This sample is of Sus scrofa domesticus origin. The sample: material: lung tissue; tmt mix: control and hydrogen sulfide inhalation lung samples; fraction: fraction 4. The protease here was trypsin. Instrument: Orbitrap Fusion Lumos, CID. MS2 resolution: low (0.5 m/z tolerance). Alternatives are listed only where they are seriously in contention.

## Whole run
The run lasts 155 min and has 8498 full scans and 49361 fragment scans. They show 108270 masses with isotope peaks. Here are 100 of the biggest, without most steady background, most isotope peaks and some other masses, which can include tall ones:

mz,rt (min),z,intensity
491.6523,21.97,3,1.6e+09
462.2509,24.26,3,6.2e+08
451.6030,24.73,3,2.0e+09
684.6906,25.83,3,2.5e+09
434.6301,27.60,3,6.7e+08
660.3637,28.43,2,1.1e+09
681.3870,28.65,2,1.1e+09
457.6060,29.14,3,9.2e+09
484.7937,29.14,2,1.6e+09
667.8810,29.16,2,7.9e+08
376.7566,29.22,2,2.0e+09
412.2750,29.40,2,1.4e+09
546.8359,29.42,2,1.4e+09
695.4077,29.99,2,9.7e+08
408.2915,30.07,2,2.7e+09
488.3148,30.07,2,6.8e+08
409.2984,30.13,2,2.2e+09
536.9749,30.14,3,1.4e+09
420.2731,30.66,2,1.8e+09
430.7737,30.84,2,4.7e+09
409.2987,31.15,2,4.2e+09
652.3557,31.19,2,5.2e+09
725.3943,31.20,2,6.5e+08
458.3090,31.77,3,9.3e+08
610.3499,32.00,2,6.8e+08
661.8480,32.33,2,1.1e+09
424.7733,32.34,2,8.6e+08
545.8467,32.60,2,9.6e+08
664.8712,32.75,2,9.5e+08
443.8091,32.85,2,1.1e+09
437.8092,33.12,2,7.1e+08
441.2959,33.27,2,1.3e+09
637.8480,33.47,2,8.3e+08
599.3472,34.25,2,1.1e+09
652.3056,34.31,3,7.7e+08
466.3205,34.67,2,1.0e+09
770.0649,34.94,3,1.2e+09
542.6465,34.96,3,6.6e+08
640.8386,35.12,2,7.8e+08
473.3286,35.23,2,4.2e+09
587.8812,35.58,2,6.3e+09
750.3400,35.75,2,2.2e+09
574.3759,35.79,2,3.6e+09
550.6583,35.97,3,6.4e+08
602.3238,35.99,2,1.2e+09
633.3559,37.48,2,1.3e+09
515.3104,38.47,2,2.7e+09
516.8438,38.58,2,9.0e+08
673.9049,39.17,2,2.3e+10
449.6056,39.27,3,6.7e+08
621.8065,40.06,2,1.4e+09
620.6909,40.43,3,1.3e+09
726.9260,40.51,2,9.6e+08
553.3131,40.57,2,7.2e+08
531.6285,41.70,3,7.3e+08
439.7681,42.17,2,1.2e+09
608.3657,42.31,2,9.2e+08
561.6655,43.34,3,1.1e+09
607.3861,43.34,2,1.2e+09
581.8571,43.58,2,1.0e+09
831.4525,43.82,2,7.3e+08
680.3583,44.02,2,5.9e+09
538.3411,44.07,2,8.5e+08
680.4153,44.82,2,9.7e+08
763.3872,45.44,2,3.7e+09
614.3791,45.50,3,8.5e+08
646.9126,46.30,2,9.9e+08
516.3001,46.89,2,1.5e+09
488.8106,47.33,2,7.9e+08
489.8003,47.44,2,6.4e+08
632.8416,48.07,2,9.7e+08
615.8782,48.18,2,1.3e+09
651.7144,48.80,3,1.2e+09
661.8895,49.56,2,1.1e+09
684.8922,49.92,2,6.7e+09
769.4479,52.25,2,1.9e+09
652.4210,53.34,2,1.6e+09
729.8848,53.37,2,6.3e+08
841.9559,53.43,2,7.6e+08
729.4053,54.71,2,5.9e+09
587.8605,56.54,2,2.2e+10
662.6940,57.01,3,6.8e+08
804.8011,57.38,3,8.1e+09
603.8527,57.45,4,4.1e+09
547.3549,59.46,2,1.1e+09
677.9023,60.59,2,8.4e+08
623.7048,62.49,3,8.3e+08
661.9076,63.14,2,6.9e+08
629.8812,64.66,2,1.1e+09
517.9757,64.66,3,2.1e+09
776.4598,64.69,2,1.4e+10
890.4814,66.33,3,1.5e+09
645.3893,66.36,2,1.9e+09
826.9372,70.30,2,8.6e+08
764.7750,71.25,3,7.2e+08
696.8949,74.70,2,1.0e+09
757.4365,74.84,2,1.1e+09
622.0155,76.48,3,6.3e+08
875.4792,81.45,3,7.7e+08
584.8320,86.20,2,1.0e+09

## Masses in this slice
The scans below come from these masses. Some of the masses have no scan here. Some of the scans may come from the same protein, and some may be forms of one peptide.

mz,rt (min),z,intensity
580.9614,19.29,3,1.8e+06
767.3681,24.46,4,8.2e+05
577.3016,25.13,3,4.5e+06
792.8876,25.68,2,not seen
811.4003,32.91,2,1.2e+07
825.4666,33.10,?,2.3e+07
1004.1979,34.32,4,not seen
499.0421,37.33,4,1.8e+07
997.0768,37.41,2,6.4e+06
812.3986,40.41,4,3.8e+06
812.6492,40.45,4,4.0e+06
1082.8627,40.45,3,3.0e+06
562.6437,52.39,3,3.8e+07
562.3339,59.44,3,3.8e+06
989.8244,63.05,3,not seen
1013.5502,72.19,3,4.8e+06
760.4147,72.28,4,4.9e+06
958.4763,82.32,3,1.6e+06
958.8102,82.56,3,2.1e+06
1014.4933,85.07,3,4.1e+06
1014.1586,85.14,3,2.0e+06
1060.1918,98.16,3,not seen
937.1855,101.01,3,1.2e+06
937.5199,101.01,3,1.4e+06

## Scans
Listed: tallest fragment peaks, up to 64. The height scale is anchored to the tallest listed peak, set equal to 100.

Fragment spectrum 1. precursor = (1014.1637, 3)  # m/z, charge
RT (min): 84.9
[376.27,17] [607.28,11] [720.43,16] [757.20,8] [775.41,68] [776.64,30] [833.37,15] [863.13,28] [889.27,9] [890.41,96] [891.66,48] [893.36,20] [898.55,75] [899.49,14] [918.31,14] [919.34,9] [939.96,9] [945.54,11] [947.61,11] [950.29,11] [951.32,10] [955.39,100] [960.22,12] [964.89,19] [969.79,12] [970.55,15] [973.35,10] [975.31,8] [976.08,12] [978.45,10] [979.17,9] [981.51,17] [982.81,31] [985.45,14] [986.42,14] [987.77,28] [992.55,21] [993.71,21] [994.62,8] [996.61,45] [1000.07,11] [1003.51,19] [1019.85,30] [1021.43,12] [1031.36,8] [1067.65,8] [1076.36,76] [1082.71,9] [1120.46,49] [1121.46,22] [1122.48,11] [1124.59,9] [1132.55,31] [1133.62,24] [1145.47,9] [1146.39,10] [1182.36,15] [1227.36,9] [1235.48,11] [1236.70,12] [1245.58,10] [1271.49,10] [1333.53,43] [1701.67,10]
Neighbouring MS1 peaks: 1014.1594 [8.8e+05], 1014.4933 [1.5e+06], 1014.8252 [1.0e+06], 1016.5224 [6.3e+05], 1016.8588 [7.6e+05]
Fragment matches:
376.27 y1
775.41 y5
863.13 b13++
890.41 y6
893.36 b5
898.55 b14++
950.29 b6
955.39 b15++
985.45 y7-H2O
1003.51 y7
1019.85 b16++
1021.43 b7
1076.36 b17++
1120.46 b8
1121.46 b8 iso1
1124.59 b18-H2O++
1132.55 y8
1235.48 b9
1245.58 y9
1333.53 b22++
Shortlist:
1. [TMT6plex]-M[Oxidation]SDWQGAVDSC[Carbamidomethyl]LEALEIDPSNTK[TMT6plex] (prob. 98%)
Source protein: Peptidyl-prolyl cis-trans isomerase D (PPID, A0A4X1TWD6)

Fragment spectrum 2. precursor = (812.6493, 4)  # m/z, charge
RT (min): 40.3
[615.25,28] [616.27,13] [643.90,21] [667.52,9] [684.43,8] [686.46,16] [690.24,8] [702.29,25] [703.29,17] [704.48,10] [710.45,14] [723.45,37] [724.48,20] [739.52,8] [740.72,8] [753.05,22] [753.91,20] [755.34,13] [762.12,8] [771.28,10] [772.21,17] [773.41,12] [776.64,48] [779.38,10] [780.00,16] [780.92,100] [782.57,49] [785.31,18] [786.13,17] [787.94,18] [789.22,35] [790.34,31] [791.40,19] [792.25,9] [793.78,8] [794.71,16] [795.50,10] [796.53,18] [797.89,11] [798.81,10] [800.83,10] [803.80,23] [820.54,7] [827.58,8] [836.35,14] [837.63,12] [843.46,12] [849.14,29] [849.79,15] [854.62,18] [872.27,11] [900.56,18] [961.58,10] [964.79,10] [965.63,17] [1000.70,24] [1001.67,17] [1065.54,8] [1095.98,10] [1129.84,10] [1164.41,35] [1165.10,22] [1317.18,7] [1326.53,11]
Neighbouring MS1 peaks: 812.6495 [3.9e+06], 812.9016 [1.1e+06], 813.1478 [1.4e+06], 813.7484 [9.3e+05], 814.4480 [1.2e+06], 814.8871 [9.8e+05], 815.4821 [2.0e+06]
Fragment matches:
615.25 y5
616.27 y5 iso1
684.43 y6-H2O
702.29 y6
723.45 b10++
789.22 y7
836.35 b12++
900.56 b13++
1000.70 b15++
1129.84 b17++
Shortlist:
1. [TMT6plex]-STASGPDK[TMT6plex]NEPEQEAEESLSSPQSQR with an M+1 precursor (prob. 90%)
Source protein: Gem-associated protein 5 (GEMIN5, A0A8D1SA73)

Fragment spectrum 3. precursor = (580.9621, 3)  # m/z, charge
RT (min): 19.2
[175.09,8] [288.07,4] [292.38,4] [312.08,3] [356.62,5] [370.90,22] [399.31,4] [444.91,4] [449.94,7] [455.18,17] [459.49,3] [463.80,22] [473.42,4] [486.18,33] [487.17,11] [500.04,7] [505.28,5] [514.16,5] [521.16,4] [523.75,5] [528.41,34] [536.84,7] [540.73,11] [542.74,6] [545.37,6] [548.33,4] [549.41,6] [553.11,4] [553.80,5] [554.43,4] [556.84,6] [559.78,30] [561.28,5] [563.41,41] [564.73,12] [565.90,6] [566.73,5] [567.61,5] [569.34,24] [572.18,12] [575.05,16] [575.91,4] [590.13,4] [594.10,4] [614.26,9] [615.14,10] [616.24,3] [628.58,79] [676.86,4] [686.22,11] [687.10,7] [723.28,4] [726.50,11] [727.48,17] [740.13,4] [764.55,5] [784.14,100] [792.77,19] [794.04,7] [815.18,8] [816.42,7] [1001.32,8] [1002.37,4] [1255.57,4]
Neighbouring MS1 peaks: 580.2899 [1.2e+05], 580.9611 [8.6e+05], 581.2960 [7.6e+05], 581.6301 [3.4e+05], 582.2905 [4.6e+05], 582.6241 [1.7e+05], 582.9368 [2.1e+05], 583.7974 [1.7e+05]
Fragment matches:
175.09 y1
370.90 b5++
455.18 b7-NH3++ or b7-H2O++
463.80 b7++ or y8-H2O++
486.18 y4
487.17 y4 iso1
528.41 b8++
563.41 b9++
575.05 parent-H2O+++
615.14 y5
616.24 y5 iso1
628.58 b10++
676.86 b11++
686.22 y6
723.28 b5-NH3
726.50 b12++
740.13 b5
784.14 b13++
815.18 y7
1001.32 y9
1002.37 y9 iso1
1255.57 b10
Shortlist:
1. [TMT6plex]-RGPAEGEEAEPVDR (prob. 99%)
Source protein: Protein phosphatase 1 regulatory subunit (A0A480QI27)

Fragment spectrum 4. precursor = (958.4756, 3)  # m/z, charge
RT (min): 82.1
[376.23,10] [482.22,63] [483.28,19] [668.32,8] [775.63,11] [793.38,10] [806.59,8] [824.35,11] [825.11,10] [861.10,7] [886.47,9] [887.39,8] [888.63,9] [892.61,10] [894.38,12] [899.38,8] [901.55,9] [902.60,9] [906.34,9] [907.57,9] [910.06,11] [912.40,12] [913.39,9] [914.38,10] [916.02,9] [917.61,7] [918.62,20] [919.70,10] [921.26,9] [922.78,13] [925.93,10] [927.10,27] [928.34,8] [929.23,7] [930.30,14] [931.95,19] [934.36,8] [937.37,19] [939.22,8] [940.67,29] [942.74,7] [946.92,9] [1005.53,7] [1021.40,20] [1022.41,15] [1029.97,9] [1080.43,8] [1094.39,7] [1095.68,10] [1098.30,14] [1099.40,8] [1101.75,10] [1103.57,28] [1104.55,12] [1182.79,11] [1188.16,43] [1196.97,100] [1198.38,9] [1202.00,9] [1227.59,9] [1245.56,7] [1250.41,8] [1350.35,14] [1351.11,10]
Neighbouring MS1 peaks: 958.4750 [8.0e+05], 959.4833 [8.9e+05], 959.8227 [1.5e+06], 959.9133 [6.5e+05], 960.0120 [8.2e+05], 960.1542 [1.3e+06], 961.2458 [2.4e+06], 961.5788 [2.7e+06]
Fragment matches:
482.22 y4
483.28 y4 iso1
668.32 y5
806.59 y14++
824.35 b14++
888.63 b15++
894.38 y7-H2O
906.34 b6
912.40 y7
913.39 y7 iso1
927.10 y17++
1021.40 b7
1022.41 b7 iso1
1029.97 b18-H2O++
1080.43 y9-H2O
1094.39 b19-H2O++
1098.30 y9
1099.40 y9 iso1
1103.57 b19++
1196.97 b20++
1350.35 b23++
Shortlist:
1. [TMT6plex]-VFLTDTDPSGSLNAQGEDEWPPLR (prob. 90%)
Source protein: LLGL scribble cell polarity complex component 2 (A0A8D1IVQ8)

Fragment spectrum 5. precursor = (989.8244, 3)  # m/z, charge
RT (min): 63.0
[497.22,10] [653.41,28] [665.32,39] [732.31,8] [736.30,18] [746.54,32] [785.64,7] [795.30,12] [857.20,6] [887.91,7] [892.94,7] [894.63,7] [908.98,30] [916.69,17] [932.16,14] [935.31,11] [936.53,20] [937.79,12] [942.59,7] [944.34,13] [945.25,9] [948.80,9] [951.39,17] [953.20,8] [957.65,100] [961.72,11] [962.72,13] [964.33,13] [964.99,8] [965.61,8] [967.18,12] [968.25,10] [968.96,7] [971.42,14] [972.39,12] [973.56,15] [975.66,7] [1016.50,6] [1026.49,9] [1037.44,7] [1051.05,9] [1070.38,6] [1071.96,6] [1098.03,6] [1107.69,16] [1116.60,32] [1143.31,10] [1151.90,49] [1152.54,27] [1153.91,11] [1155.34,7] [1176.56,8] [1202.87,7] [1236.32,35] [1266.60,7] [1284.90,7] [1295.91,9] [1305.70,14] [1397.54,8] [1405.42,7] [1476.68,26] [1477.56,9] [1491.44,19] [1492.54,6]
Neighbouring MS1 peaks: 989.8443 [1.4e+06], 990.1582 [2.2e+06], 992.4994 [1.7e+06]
Fragment matches:
497.22 y4
653.41 b9++
665.32 y6
736.30 y7
746.54 b10++
857.20 b5
908.98 b13++
936.53 y9
937.79 b14++
944.34 b6
945.25 b6 iso1
961.72 y18++
1016.50 b16++
1037.44 y10
1051.05 b17-H2O++
1107.69 b18-H2O++
1116.60 b18++
1151.90 b19++
1176.56 b8
1236.32 b21++
1266.60 y13
1284.90 b22++
1305.70 y24++ or b9
1476.68 y15
1477.56 y15 iso1
1491.44 b10
1492.54 b10 iso1
Shortlist:
1. [TMT6plex]-QNTHFSTMEWPIDGGTSLAPAPPQR (prob. 99%)
Source protein: LLGL scribble cell polarity complex component 2 (A0A8D1IVQ8)

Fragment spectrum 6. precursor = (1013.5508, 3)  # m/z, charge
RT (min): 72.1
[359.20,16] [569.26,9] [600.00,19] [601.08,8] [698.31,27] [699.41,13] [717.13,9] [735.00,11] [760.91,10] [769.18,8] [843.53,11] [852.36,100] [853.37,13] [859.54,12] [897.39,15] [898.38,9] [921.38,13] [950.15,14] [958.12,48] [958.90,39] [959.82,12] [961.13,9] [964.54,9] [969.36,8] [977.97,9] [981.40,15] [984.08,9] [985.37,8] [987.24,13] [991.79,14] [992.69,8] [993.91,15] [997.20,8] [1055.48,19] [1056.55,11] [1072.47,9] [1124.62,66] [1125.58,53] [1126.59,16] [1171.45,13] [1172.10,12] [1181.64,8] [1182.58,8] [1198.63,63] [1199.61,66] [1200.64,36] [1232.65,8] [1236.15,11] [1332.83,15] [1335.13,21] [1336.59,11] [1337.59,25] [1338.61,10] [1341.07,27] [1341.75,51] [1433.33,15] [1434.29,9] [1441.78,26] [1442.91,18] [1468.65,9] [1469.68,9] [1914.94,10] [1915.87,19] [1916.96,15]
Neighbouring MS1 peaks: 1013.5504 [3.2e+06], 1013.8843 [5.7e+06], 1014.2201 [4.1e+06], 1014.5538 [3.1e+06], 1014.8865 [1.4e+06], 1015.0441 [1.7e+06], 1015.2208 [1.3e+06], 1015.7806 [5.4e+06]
Fragment matches:
359.20 b1
569.26 b3
600.00 y8++
698.31 b4
699.41 b4 iso1
735.00 y11++
769.18 b5
852.36 y13++
859.54 y5
897.39 b6
898.38 b6 iso1
921.38 b15++
958.12 y15++
969.36 b16++
1124.62 b8
1125.58 b8 iso1
1171.45 y19++
1181.64 y8-NH3
1198.63 y8
1236.15 y20++
1335.13 b20++
1336.59 b10
1341.07 y22++
1468.65 y11
1469.68 y11 iso1
1914.94 y15
Shortlist:
1. [TMT6plex]-EPLEAQNIPDSFGNVPLEMK[TMT6plex]PVR (prob. 99%)
Source protein: Latexin (LXN, A0A8D1I9F1)

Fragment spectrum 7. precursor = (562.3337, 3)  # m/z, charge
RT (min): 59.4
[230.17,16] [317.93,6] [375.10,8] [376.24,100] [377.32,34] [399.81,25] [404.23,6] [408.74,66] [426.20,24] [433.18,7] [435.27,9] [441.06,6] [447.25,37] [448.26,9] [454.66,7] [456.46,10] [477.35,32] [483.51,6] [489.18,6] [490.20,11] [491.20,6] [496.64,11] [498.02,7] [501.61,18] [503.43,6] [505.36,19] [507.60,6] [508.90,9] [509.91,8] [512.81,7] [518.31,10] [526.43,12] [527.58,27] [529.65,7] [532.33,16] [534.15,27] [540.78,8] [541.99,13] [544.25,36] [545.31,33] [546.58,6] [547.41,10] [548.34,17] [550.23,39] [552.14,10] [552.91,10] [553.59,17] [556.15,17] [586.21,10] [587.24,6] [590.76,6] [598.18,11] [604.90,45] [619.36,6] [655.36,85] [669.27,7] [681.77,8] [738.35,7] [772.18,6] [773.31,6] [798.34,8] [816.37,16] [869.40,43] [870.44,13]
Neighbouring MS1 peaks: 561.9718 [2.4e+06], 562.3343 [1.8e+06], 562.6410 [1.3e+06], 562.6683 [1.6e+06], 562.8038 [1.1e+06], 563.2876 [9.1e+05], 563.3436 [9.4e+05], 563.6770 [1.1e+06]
Fragment matches:
376.24 y1
377.32 y1 iso1
408.74 y5++
426.20 b6-H2O++
435.27 b6++
477.35 y2
508.90 y7++
548.34 b8++
604.90 b9++
655.36 b10++
669.27 b4
738.35 b5-H2O
816.37 y5
869.40 b6
870.44 b6 iso1
Shortlist:
1. [TMT6plex]-NEPVSLPELTK[TMT6plex] (prob. 99%)
Source protein: Gem-associated protein 5 (GEMIN5, A0A8D1SA73)

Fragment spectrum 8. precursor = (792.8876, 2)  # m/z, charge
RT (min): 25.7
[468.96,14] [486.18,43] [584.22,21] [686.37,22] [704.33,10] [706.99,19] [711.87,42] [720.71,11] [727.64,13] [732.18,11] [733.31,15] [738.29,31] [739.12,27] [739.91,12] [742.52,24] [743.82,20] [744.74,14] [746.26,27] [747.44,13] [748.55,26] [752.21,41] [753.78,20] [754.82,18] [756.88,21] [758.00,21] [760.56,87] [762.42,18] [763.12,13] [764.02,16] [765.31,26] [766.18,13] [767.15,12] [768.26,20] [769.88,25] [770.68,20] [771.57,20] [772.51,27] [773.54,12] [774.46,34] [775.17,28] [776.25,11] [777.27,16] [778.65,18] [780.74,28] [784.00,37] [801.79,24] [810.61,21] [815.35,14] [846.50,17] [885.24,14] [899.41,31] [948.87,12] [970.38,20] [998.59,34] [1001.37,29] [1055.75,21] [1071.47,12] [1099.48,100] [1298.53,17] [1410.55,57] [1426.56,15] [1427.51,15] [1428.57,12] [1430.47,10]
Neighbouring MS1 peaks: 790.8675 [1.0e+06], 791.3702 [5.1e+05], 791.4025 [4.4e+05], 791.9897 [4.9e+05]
Against scan 3, this peptide measures about 156.10 Da lighter. Recurring here: that scan's y4, y6, y7 and y9. Moved by the same mass: scan 3's b5 to 584.22 (b4 here), b10 to 1099.48 (b9 here).
Fragment matches:
486.18 y4
584.22 b4
686.37 y6
752.21 b6-H2O
784.00 parent-H2O++
815.35 y7
899.41 b7
970.38 b8
1001.37 y9
1071.47 a9
1099.48 b9
1298.53 y12
1410.55 b12
Shortlist:
1. [TMT6plex]-GPAEGEEAEPVDR (prob. 99%)
Source protein: Protein phosphatase 1 regulatory subunit (A0A480QI27)

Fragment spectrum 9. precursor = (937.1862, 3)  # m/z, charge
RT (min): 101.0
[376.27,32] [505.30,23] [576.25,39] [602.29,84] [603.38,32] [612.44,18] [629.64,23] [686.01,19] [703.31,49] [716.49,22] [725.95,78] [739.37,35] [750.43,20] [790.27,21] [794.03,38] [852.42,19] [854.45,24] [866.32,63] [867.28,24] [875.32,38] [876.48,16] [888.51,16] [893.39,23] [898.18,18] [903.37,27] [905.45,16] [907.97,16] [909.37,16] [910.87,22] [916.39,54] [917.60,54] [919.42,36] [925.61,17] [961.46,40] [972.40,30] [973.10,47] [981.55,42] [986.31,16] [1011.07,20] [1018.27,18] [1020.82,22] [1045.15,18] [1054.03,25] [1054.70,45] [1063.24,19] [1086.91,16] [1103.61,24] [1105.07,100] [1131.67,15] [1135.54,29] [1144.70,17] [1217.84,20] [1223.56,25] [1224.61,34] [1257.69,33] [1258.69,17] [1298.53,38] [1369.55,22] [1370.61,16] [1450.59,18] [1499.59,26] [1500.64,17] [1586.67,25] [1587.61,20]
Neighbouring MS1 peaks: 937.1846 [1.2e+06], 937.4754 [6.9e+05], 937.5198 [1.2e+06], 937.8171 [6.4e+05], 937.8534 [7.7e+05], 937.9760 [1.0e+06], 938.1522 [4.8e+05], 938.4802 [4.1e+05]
Fragment matches:
376.27 y1
505.30 y2
602.29 y3
603.38 y3 iso1
612.44 y8++
686.01 b10++
703.31 y4
750.43 b11++
794.03 b12++
854.45 b5-NH3
866.32 y5
867.28 y5 iso1
916.39 b14++
972.40 b15++
986.31 b6
1045.15 b16-H2O++
1054.03 b16++
1105.07 b17++
1217.84 b19++ or y19-H2O++
1223.56 y8
1257.69 b9
1258.69 b9 iso1
1499.59 b11
1500.64 b11 iso1
1586.67 b12
1587.61 b12 iso1
Shortlist:
1. [TMT6plex]-QWITLDTGILESPFIYTPEK[TMT6plex] (prob. 99%)
Source protein: Gap junction protein (A0A8D1KQG5)

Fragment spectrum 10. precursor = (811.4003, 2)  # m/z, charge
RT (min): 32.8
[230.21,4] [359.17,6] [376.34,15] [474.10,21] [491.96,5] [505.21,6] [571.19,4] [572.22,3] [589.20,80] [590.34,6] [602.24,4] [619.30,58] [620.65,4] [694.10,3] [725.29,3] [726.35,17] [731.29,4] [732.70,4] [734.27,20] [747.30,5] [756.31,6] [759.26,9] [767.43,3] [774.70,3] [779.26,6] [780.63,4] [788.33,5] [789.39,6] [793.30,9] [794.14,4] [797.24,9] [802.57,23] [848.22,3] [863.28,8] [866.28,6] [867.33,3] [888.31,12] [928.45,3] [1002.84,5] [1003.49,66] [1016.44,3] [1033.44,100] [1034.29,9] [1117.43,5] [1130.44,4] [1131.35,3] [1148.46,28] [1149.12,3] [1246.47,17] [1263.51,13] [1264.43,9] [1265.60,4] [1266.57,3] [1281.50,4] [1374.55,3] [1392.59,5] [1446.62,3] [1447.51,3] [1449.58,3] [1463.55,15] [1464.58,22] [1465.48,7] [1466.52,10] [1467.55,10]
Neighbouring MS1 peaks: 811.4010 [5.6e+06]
Fragment matches:
376.34 y1
474.10 b2
505.21 y2
571.19 b3-H2O
589.20 b3
590.34 b3 iso1
602.24 y3-NH3
619.30 y3
731.29 a5
734.27 y4
759.26 b5
802.57 parent-H2O++
863.28 y5
888.31 b6
1003.49 b7
1016.44 y7-NH3
1033.44 y7
1034.29 y7 iso1
1117.43 b8
1130.44 y8-H2O
1131.35 y8-H2O iso1
1148.46 y8
1246.47 b9
1263.51 y9
1264.43 y9 iso1
Shortlist:
1. [TMT6plex]-EDDGLEDNEK[TMT6plex] (prob. 99%)
Source protein: AP-3 complex subunit beta (AP3B1, F1S2G1)

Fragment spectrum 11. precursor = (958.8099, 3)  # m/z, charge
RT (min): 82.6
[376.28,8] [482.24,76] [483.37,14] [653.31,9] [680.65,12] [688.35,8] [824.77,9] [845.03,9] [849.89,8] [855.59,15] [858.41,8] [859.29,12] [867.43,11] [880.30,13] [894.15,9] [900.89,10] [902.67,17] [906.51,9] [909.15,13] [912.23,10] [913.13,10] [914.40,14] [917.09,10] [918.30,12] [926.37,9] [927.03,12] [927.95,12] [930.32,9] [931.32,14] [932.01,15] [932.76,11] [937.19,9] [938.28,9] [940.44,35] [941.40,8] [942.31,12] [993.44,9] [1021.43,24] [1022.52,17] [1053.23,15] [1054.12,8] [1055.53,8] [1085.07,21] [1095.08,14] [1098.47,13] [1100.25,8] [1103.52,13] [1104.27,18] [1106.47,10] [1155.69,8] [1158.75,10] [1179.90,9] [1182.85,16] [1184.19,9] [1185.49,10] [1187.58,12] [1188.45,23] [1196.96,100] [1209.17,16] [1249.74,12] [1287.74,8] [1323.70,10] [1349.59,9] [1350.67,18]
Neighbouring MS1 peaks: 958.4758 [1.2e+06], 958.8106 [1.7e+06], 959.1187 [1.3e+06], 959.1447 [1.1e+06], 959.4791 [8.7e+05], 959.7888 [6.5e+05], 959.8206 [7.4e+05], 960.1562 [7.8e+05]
Fragment matches:
482.24 y4
483.37 y4 iso1
906.51 b6
912.23 y7
917.09 b16++
927.03 y17++
1021.43 b7
1022.52 b7 iso1
1098.47 y9
1103.52 b19++
1187.58 b9-H2O or b20-H2O++
1196.96 b20++
1349.59 b11
Shortlist:
1. [TMT6plex]-VFLTDTDPSGSLNAQGEDEWPPLR with an M+1 precursor (prob. 90%)
Source protein: LLGL scribble cell polarity complex component 2 (A0A8D1IVQ8)

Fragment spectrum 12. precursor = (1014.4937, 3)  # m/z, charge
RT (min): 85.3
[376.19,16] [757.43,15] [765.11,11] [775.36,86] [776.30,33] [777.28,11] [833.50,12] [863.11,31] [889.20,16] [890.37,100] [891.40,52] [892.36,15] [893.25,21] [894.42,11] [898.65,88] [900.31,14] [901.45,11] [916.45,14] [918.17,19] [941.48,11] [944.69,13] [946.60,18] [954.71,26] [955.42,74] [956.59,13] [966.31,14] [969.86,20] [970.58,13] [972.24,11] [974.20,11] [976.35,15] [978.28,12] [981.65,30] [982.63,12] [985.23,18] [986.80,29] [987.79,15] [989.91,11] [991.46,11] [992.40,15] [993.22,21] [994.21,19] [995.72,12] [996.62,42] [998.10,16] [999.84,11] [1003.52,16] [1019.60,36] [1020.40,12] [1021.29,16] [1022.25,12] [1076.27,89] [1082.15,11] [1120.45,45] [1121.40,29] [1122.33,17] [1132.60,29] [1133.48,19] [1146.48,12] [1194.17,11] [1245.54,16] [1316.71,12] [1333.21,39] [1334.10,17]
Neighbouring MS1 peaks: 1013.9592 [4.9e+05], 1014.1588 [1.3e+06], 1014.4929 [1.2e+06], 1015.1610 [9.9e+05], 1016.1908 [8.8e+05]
Fragment matches:
376.19 y1
775.36 y5
776.30 y5 iso1
863.11 b13++
890.37 y6
891.40 y6 iso1
893.25 b5
894.42 b5 iso1
898.65 b14++
955.42 b15++
1003.52 y7
1019.60 b16++
1021.29 b7
1022.25 b7 iso1
1076.27 b17++
1120.45 b8
1121.40 b8 iso1
1132.60 y8
1245.54 y9
1316.71 y10
1333.21 b22++
Shortlist:
1. [TMT6plex]-M[Oxidation]SDWQGAVDSC[Carbamidomethyl]LEALEIDPSNTK[TMT6plex] with an M+1 precursor (prob. 98%)
Source protein: Peptidyl-prolyl cis-trans isomerase D (PPID, A0A4X1TWD6)

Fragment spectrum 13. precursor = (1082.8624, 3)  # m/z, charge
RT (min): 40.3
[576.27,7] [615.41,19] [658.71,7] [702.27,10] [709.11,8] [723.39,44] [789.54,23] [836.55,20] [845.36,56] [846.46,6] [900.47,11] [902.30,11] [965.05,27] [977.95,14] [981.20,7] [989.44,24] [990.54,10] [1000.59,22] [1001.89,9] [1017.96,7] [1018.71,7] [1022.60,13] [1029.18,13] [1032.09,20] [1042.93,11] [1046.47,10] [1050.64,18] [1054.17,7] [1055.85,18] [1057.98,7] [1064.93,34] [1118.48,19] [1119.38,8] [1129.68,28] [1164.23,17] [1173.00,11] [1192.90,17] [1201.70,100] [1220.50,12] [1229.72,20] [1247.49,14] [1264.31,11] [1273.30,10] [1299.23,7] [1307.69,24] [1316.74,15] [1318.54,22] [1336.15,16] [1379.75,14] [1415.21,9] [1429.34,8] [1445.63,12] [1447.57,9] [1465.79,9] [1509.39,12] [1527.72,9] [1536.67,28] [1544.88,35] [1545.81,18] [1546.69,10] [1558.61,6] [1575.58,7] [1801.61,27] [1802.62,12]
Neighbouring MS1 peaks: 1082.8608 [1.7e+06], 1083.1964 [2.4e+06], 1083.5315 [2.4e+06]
Fragment matches:
576.27 b4
658.71 b9++
702.27 y6
723.39 b10++
836.55 b12++
845.36 b7
846.46 b7 iso1
900.47 b13++
902.30 y8
965.05 b14++
989.44 y9
990.54 y9 iso1
1000.59 b15++
1064.93 b16++
1118.48 y10
1119.38 y10 iso1
1129.68 b17++
1164.23 b18-H2O++
1173.00 b18++
1201.70 y19++
1220.50 b19-H2O++
1229.72 b19++
1247.49 y11
1273.30 b20++
1307.69 y21++ or b21-H2O++
1316.74 b21++ or b9
1318.54 y12
1336.15 y22++
1379.75 y23++
1415.21 y24++
1429.34 b23++
1445.63 b10
1447.57 y13
1465.79 y25++
1527.72 b25-H2O++
1536.67 b25++
1558.61 y14-NH3
1575.58 y14
1801.61 y16
1802.62 y16 iso1
Shortlist:
1. [TMT6plex]-STASGPDK[TMT6plex]NEPEQEAEESLSSPQSQR (prob. 99%)
Source protein: Gem-associated protein 5 (GEMIN5, A0A8D1SA73)

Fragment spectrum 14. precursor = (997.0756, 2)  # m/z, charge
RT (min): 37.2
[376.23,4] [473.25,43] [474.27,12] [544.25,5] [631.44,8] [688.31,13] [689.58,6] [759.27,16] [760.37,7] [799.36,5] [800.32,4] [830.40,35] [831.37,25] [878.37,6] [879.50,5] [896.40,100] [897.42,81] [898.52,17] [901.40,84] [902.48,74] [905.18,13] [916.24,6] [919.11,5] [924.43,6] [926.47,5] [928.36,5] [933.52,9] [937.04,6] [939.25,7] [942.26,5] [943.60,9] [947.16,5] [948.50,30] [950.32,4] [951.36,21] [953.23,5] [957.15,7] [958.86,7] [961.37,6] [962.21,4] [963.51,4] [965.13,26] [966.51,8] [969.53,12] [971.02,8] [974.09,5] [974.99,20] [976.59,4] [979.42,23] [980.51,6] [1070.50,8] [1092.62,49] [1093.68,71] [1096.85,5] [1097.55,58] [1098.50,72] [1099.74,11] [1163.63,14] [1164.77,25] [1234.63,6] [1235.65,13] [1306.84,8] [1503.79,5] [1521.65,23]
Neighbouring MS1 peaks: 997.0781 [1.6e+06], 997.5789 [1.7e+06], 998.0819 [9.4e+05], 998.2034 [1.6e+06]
Fragment matches:
376.23 y1
473.25 y2 or b3
544.25 y3
631.44 y4
688.31 b6
759.27 b7
760.37 b7 iso1
799.36 y6
830.40 b8
896.40 y7
901.40 b9
1092.62 y9
1097.55 b11
1163.63 y10
1234.63 y11
1503.79 y15-NH3
Shortlist:
1. [TMT6plex]-ATAGGTAAAPVPPASAPK[TMT6plex] (prob. 99%)
Source protein: Large ribosomal subunit protein eL29 (RPL29, Q95281)

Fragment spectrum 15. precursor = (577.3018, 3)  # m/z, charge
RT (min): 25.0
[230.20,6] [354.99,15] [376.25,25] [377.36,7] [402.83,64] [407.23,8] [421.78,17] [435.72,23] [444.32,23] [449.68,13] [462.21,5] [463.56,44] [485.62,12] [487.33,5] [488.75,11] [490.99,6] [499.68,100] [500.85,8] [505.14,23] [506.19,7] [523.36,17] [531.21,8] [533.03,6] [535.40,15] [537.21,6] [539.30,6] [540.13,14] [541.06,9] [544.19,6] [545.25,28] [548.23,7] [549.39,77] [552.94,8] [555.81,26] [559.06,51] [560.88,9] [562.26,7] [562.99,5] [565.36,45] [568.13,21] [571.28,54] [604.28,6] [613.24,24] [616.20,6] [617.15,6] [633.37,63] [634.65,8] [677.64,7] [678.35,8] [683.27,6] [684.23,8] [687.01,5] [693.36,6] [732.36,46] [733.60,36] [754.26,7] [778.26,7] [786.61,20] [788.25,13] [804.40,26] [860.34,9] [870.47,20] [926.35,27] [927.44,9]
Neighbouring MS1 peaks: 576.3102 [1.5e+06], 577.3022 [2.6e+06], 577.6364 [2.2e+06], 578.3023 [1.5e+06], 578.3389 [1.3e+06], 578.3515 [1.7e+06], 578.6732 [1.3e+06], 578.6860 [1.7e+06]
Fragment matches:
376.25 y1
377.36 y1 iso1
421.78 y5-H2O++
435.72 b5++
487.33 y2-H2O
499.68 b6++ or y6++
505.14 y2
506.19 y2 iso1
549.39 b7++
571.28 parent-H2O+++
613.24 b8++
633.37 y3
693.36 y9++
732.36 y4
860.34 y5
870.47 b5
Shortlist:
1. [TMT6plex]-DEMQHQVQEK[TMT6plex] (prob. 99%)
Source protein: Dedicator of cytokinesis 2 (DOCK2, A0A4X1U8W3)

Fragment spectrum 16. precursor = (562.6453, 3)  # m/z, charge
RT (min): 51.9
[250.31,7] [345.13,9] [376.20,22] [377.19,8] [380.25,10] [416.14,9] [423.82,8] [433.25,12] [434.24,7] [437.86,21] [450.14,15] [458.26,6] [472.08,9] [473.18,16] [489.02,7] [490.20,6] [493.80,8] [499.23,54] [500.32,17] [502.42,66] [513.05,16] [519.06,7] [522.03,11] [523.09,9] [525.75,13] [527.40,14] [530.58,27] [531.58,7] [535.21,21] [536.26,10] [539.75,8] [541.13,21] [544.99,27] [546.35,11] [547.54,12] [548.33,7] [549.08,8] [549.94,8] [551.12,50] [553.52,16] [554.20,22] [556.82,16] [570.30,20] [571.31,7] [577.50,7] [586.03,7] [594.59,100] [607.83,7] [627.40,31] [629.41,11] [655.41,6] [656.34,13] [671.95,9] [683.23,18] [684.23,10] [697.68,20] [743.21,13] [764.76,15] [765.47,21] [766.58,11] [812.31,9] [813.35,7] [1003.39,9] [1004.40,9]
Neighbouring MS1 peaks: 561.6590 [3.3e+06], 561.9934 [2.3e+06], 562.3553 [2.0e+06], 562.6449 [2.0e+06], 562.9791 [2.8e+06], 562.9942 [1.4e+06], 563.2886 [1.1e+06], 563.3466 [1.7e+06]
Fragment matches:
250.31 y4++
437.86 b6++
472.08 y8++
499.23 y4
500.32 y4 iso1
502.42 b7++
549.94 b8-H2O++
556.82 parent-H2O+++
570.30 y5
571.31 y5 iso1
594.59 b9++
629.41 b4
683.23 y6 or b11-H2O++
743.21 b5
812.31 y7
1003.39 b7
Shortlist:
1. [TMT6plex]-TGLQNMELAPVQR (prob. 90%)
Source protein: LLGL scribble cell polarity complex component 2 (A0A8D1IVQ8)

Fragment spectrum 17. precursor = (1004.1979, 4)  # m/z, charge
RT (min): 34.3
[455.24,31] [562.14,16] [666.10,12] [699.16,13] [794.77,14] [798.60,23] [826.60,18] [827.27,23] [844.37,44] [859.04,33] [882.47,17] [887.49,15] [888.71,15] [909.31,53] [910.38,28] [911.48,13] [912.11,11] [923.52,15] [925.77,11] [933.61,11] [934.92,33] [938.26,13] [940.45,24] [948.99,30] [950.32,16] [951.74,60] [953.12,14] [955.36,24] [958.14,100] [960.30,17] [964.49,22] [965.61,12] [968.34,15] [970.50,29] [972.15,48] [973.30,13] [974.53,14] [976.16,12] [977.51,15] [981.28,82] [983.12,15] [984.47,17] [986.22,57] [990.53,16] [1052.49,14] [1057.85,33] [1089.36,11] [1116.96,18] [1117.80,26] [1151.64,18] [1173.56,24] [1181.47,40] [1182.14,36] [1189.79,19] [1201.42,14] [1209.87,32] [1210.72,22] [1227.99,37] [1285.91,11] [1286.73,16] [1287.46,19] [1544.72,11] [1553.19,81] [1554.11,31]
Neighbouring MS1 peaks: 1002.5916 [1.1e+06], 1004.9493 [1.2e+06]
Fragment matches:
455.24 y8++
562.14 y5
666.10 b8++
699.16 y6 or y21-H2O+++
798.60 y16++
844.37 b6
859.04 b11++
887.49 b12++
909.31 y8
910.38 y8 iso1
951.74 b13++
990.53 y20-H2O++
1052.49 b15++
1057.85 y28+++
1116.96 b16++
1151.64 b29+++
1181.47 b17++
1189.79 b30+++
1209.87 b18++
1227.99 b31+++
1287.46 b20++
1553.19 b26++
Shortlist:
1. [TMT6plex]-GESPEDK[TMT6plex]EQEEGQN[Deamidated]SEEGPGGGSSEDPLHNDSAR (prob. 55%)
2. [TMT6plex]-GESPEDK[TMT6plex]EQEEGQ[Deamidated]NSEEGPGGGSSEDPLHNDSAR (prob. 30%)
3. [TMT6plex]-GESPEDK[TMT6plex]EQ[Deamidated]EEGQNSEEGPGGGSSEDPLHNDSAR (prob. 10%)
Source protein: Hepatoma-derived growth factor-related protein 2 (HDGFRP2, A0A0B8RTM7)

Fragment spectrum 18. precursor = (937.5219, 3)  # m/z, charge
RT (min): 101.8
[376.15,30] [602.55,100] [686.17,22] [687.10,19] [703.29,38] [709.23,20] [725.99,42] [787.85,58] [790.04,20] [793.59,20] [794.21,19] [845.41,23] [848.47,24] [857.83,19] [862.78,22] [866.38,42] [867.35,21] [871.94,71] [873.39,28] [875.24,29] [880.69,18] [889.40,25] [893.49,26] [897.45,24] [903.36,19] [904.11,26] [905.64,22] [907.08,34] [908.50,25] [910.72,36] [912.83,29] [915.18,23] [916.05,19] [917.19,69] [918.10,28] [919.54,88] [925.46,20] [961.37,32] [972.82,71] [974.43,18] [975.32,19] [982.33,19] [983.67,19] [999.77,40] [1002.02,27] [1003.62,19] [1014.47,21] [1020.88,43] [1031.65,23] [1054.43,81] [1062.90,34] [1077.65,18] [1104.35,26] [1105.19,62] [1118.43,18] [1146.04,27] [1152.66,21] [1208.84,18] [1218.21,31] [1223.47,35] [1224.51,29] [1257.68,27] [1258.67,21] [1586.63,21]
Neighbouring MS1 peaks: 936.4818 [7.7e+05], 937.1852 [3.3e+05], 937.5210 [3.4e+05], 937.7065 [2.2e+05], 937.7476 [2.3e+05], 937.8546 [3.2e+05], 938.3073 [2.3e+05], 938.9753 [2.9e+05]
Fragment matches:
376.15 y1
602.55 y3
686.17 b10++ or y4-NH3
703.29 y4
794.21 b12++
848.47 y5-H2O
866.38 y5
867.35 y5 iso1
907.08 b14-H2O++
912.83 y14++
972.82 b15++
1054.43 b16++
1104.35 b17++
1223.47 y8
1224.51 y8 iso1
1257.68 b9
1258.67 b9 iso1
1586.63 b12
Shortlist:
1. [TMT6plex]-QWITLDTGILESPFIYTPEK[TMT6plex] with an M+1 precursor (prob. 90%)
Source protein: Gap junction protein (A0A8D1KQG5)

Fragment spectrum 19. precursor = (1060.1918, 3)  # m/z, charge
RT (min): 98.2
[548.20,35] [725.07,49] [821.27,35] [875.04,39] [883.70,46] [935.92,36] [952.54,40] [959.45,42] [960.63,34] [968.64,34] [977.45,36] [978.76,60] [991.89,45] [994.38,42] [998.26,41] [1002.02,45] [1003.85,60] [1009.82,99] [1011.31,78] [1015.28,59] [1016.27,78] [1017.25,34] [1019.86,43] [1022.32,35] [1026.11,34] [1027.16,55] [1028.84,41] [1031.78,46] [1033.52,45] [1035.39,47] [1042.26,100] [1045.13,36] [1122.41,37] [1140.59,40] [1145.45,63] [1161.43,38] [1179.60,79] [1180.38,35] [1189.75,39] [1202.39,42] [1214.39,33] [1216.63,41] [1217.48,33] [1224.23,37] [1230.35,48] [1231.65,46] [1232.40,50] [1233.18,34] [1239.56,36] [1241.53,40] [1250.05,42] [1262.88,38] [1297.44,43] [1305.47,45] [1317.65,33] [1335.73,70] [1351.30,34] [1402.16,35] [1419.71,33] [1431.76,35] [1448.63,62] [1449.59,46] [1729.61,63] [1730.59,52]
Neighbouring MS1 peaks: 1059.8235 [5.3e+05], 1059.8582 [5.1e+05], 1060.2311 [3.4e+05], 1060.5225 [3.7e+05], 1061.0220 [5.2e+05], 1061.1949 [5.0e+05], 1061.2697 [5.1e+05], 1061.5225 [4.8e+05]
Fragment matches:
548.20 y3
978.76 b15++
994.38 y15++
1145.45 b18++
1419.71 b11
1448.63 y11
1449.59 y11 iso1
Shortlist:
1. [TMT6plex]-LM[Oxidation]SDPDSSIIDFYPEDFAIDLN[Deamidated]GK[TMT6plex] with an M+1 precursor (prob. 30%)
Source protein: 5'-3' exoribonuclease (A0A480ZX57), if the peptide is right

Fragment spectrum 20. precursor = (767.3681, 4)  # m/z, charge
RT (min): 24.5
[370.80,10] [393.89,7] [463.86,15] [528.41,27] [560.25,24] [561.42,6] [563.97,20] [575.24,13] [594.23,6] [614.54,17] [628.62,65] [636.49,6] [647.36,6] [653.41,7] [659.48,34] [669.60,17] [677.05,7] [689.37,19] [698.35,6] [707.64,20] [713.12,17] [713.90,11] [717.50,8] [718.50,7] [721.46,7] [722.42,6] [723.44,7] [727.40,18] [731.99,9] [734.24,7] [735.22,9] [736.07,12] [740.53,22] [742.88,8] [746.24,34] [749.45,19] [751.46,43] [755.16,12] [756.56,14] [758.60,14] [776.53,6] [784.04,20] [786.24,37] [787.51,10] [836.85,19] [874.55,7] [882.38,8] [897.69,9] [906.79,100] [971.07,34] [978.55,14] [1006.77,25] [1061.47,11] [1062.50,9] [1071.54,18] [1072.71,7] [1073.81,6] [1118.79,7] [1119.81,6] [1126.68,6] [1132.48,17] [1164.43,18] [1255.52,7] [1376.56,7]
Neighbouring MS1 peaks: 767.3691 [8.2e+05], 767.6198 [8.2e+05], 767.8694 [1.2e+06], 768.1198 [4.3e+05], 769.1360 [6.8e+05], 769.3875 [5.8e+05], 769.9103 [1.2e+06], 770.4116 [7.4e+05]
Relative to scan 3, this peptide measures about 1325.58 Da heavier. Recurring here: that scan's b5, b5++, b8++, b10, b10++, b11++ and b13++.
Fragment matches:
370.80 b5++
393.89 y8++
463.86 b7++
528.41 b8++
560.25 y6
561.42 y6 iso1
563.97 b9++
575.24 b14+++
628.62 b10++
669.60 b17+++
677.05 b11++
689.37 y7
723.44 b5-NH3
740.53 b5
776.53 y23+++
784.04 b13++
786.24 y8
906.79 y18++ or b25+++
971.07 y19++
1006.77 y20++
1061.47 y11
1062.50 y11 iso1
1164.43 y23++
1255.52 b10
Shortlist:
1. [TMT6plex]-RGPAEGEEAEPVDRGPESSTPEGGPSSR (prob. 99%)
Source protein: Protein phosphatase 1 regulatory subunit (A0A480QI27)

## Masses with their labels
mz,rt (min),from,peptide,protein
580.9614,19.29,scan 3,[TMT6plex]-RGPAEGEEAEPVDR,Protein phosphatase 1 regulatory subunit (A0A480QI27)
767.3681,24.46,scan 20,[TMT6plex]-RGPAEGEEAEPVDRGPESSTPEGGPSSR,Protein phosphatase 1 regulatory subunit (A0A480QI27)
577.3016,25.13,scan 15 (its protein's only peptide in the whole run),[TMT6plex]-DEMQHQVQEK[TMT6plex],DOCK2 (rests on one peptide)
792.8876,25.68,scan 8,[TMT6plex]-GPAEGEEAEPVDR,Protein phosphatase 1 regulatory subunit (A0A480QI27)
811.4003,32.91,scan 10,[TMT6plex]-EDDGLEDNEK[TMT6plex],AP3B1
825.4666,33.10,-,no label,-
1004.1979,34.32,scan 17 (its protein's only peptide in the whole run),[TMT6plex]-GESPEDK[TMT6plex]EQEEGQN[Deamidated]SEEGPGGGSSEDPLHNDSAR (site uncertain),HDGFRP2 (rests on one peptide)
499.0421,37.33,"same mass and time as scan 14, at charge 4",[TMT6plex]-ATAGGTAAAPVPPASAPK[TMT6plex],RPL29
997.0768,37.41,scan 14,[TMT6plex]-ATAGGTAAAPVPPASAPK[TMT6plex],RPL29
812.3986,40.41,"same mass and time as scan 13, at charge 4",[TMT6plex]-STASGPDK[TMT6plex]NEPEQEAEESLSSPQSQR,GEMIN5
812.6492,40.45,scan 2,[TMT6plex]-STASGPDK[TMT6plex]NEPEQEAEESLSSPQSQR with an M+1 precursor,GEMIN5
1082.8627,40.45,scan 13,[TMT6plex]-STASGPDK[TMT6plex]NEPEQEAEESLSSPQSQR,GEMIN5
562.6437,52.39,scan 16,[TMT6plex]-TGLQNMELAPVQR,LLGL scribble cell polarity complex component 2 (A0A8D1IVQ8)
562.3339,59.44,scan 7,[TMT6plex]-NEPVSLPELTK[TMT6plex],GEMIN5
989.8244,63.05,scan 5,[TMT6plex]-QNTHFSTMEWPIDGGTSLAPAPPQR,LLGL scribble cell polarity complex component 2 (A0A8D1IVQ8)
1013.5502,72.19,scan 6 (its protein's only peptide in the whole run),[TMT6plex]-EPLEAQNIPDSFGNVPLEMK[TMT6plex]PVR,LXN (rests on one peptide)
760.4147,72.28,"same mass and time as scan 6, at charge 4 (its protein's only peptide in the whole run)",[TMT6plex]-EPLEAQNIPDSFGNVPLEMK[TMT6plex]PVR,LXN (rests on one peptide)
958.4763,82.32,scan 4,[TMT6plex]-VFLTDTDPSGSLNAQGEDEWPPLR,LLGL scribble cell polarity complex component 2 (A0A8D1IVQ8)
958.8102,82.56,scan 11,[TMT6plex]-VFLTDTDPSGSLNAQGEDEWPPLR with an M+1 precursor,LLGL scribble cell polarity complex component 2 (A0A8D1IVQ8)
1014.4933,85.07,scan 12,[TMT6plex]-M[Oxidation]SDWQGAVDSC[Carbamidomethyl]LEALEIDPSNTK[TMT6plex] with an M+1 precursor,PPID
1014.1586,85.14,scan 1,[TMT6plex]-M[Oxidation]SDWQGAVDSC[Carbamidomethyl]LEALEIDPSNTK[TMT6plex],PPID
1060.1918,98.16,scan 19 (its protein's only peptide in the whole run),[TMT6plex]-LM[Oxidation]SDPDSSIIDFYPEDFAIDLN[Deamidated]GK[TMT6plex] with an M+1 precursor (only a guess),"5'-3' exoribonuclease (A0A480ZX57), if the peptide is right (rests on one peptide)"
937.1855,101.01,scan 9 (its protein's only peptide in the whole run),[TMT6plex]-QWITLDTGILESPFIYTPEK[TMT6plex],Gap junction protein (A0A8D1KQG5) (rests on one peptide)
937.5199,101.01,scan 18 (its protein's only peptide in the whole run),[TMT6plex]-QWITLDTGILESPFIYTPEK[TMT6plex] with an M+1 precursor,Gap junction protein (A0A8D1KQG5) (rests on one peptide)

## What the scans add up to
- Scans 2, 7 and 13: 2 peptides of Gem-associated protein 5 (GEMIN5, A0A8D1SA73). These scans cover residues 1399-1424 and 1429-1439 of its 1511 residues.
- Scans 3, 8 and 20: 3 peptides of Protein phosphatase 1 regulatory subunit (A0A480QI27). These scans cover residues 619-646 of its 765 residues.
- Scans 4, 5, 11 and 16: 3 peptides of LLGL scribble cell polarity complex component 2 (A0A8D1IVQ8). These scans cover residues 589-613, 646-669 and 864-876 of its 1200 residues.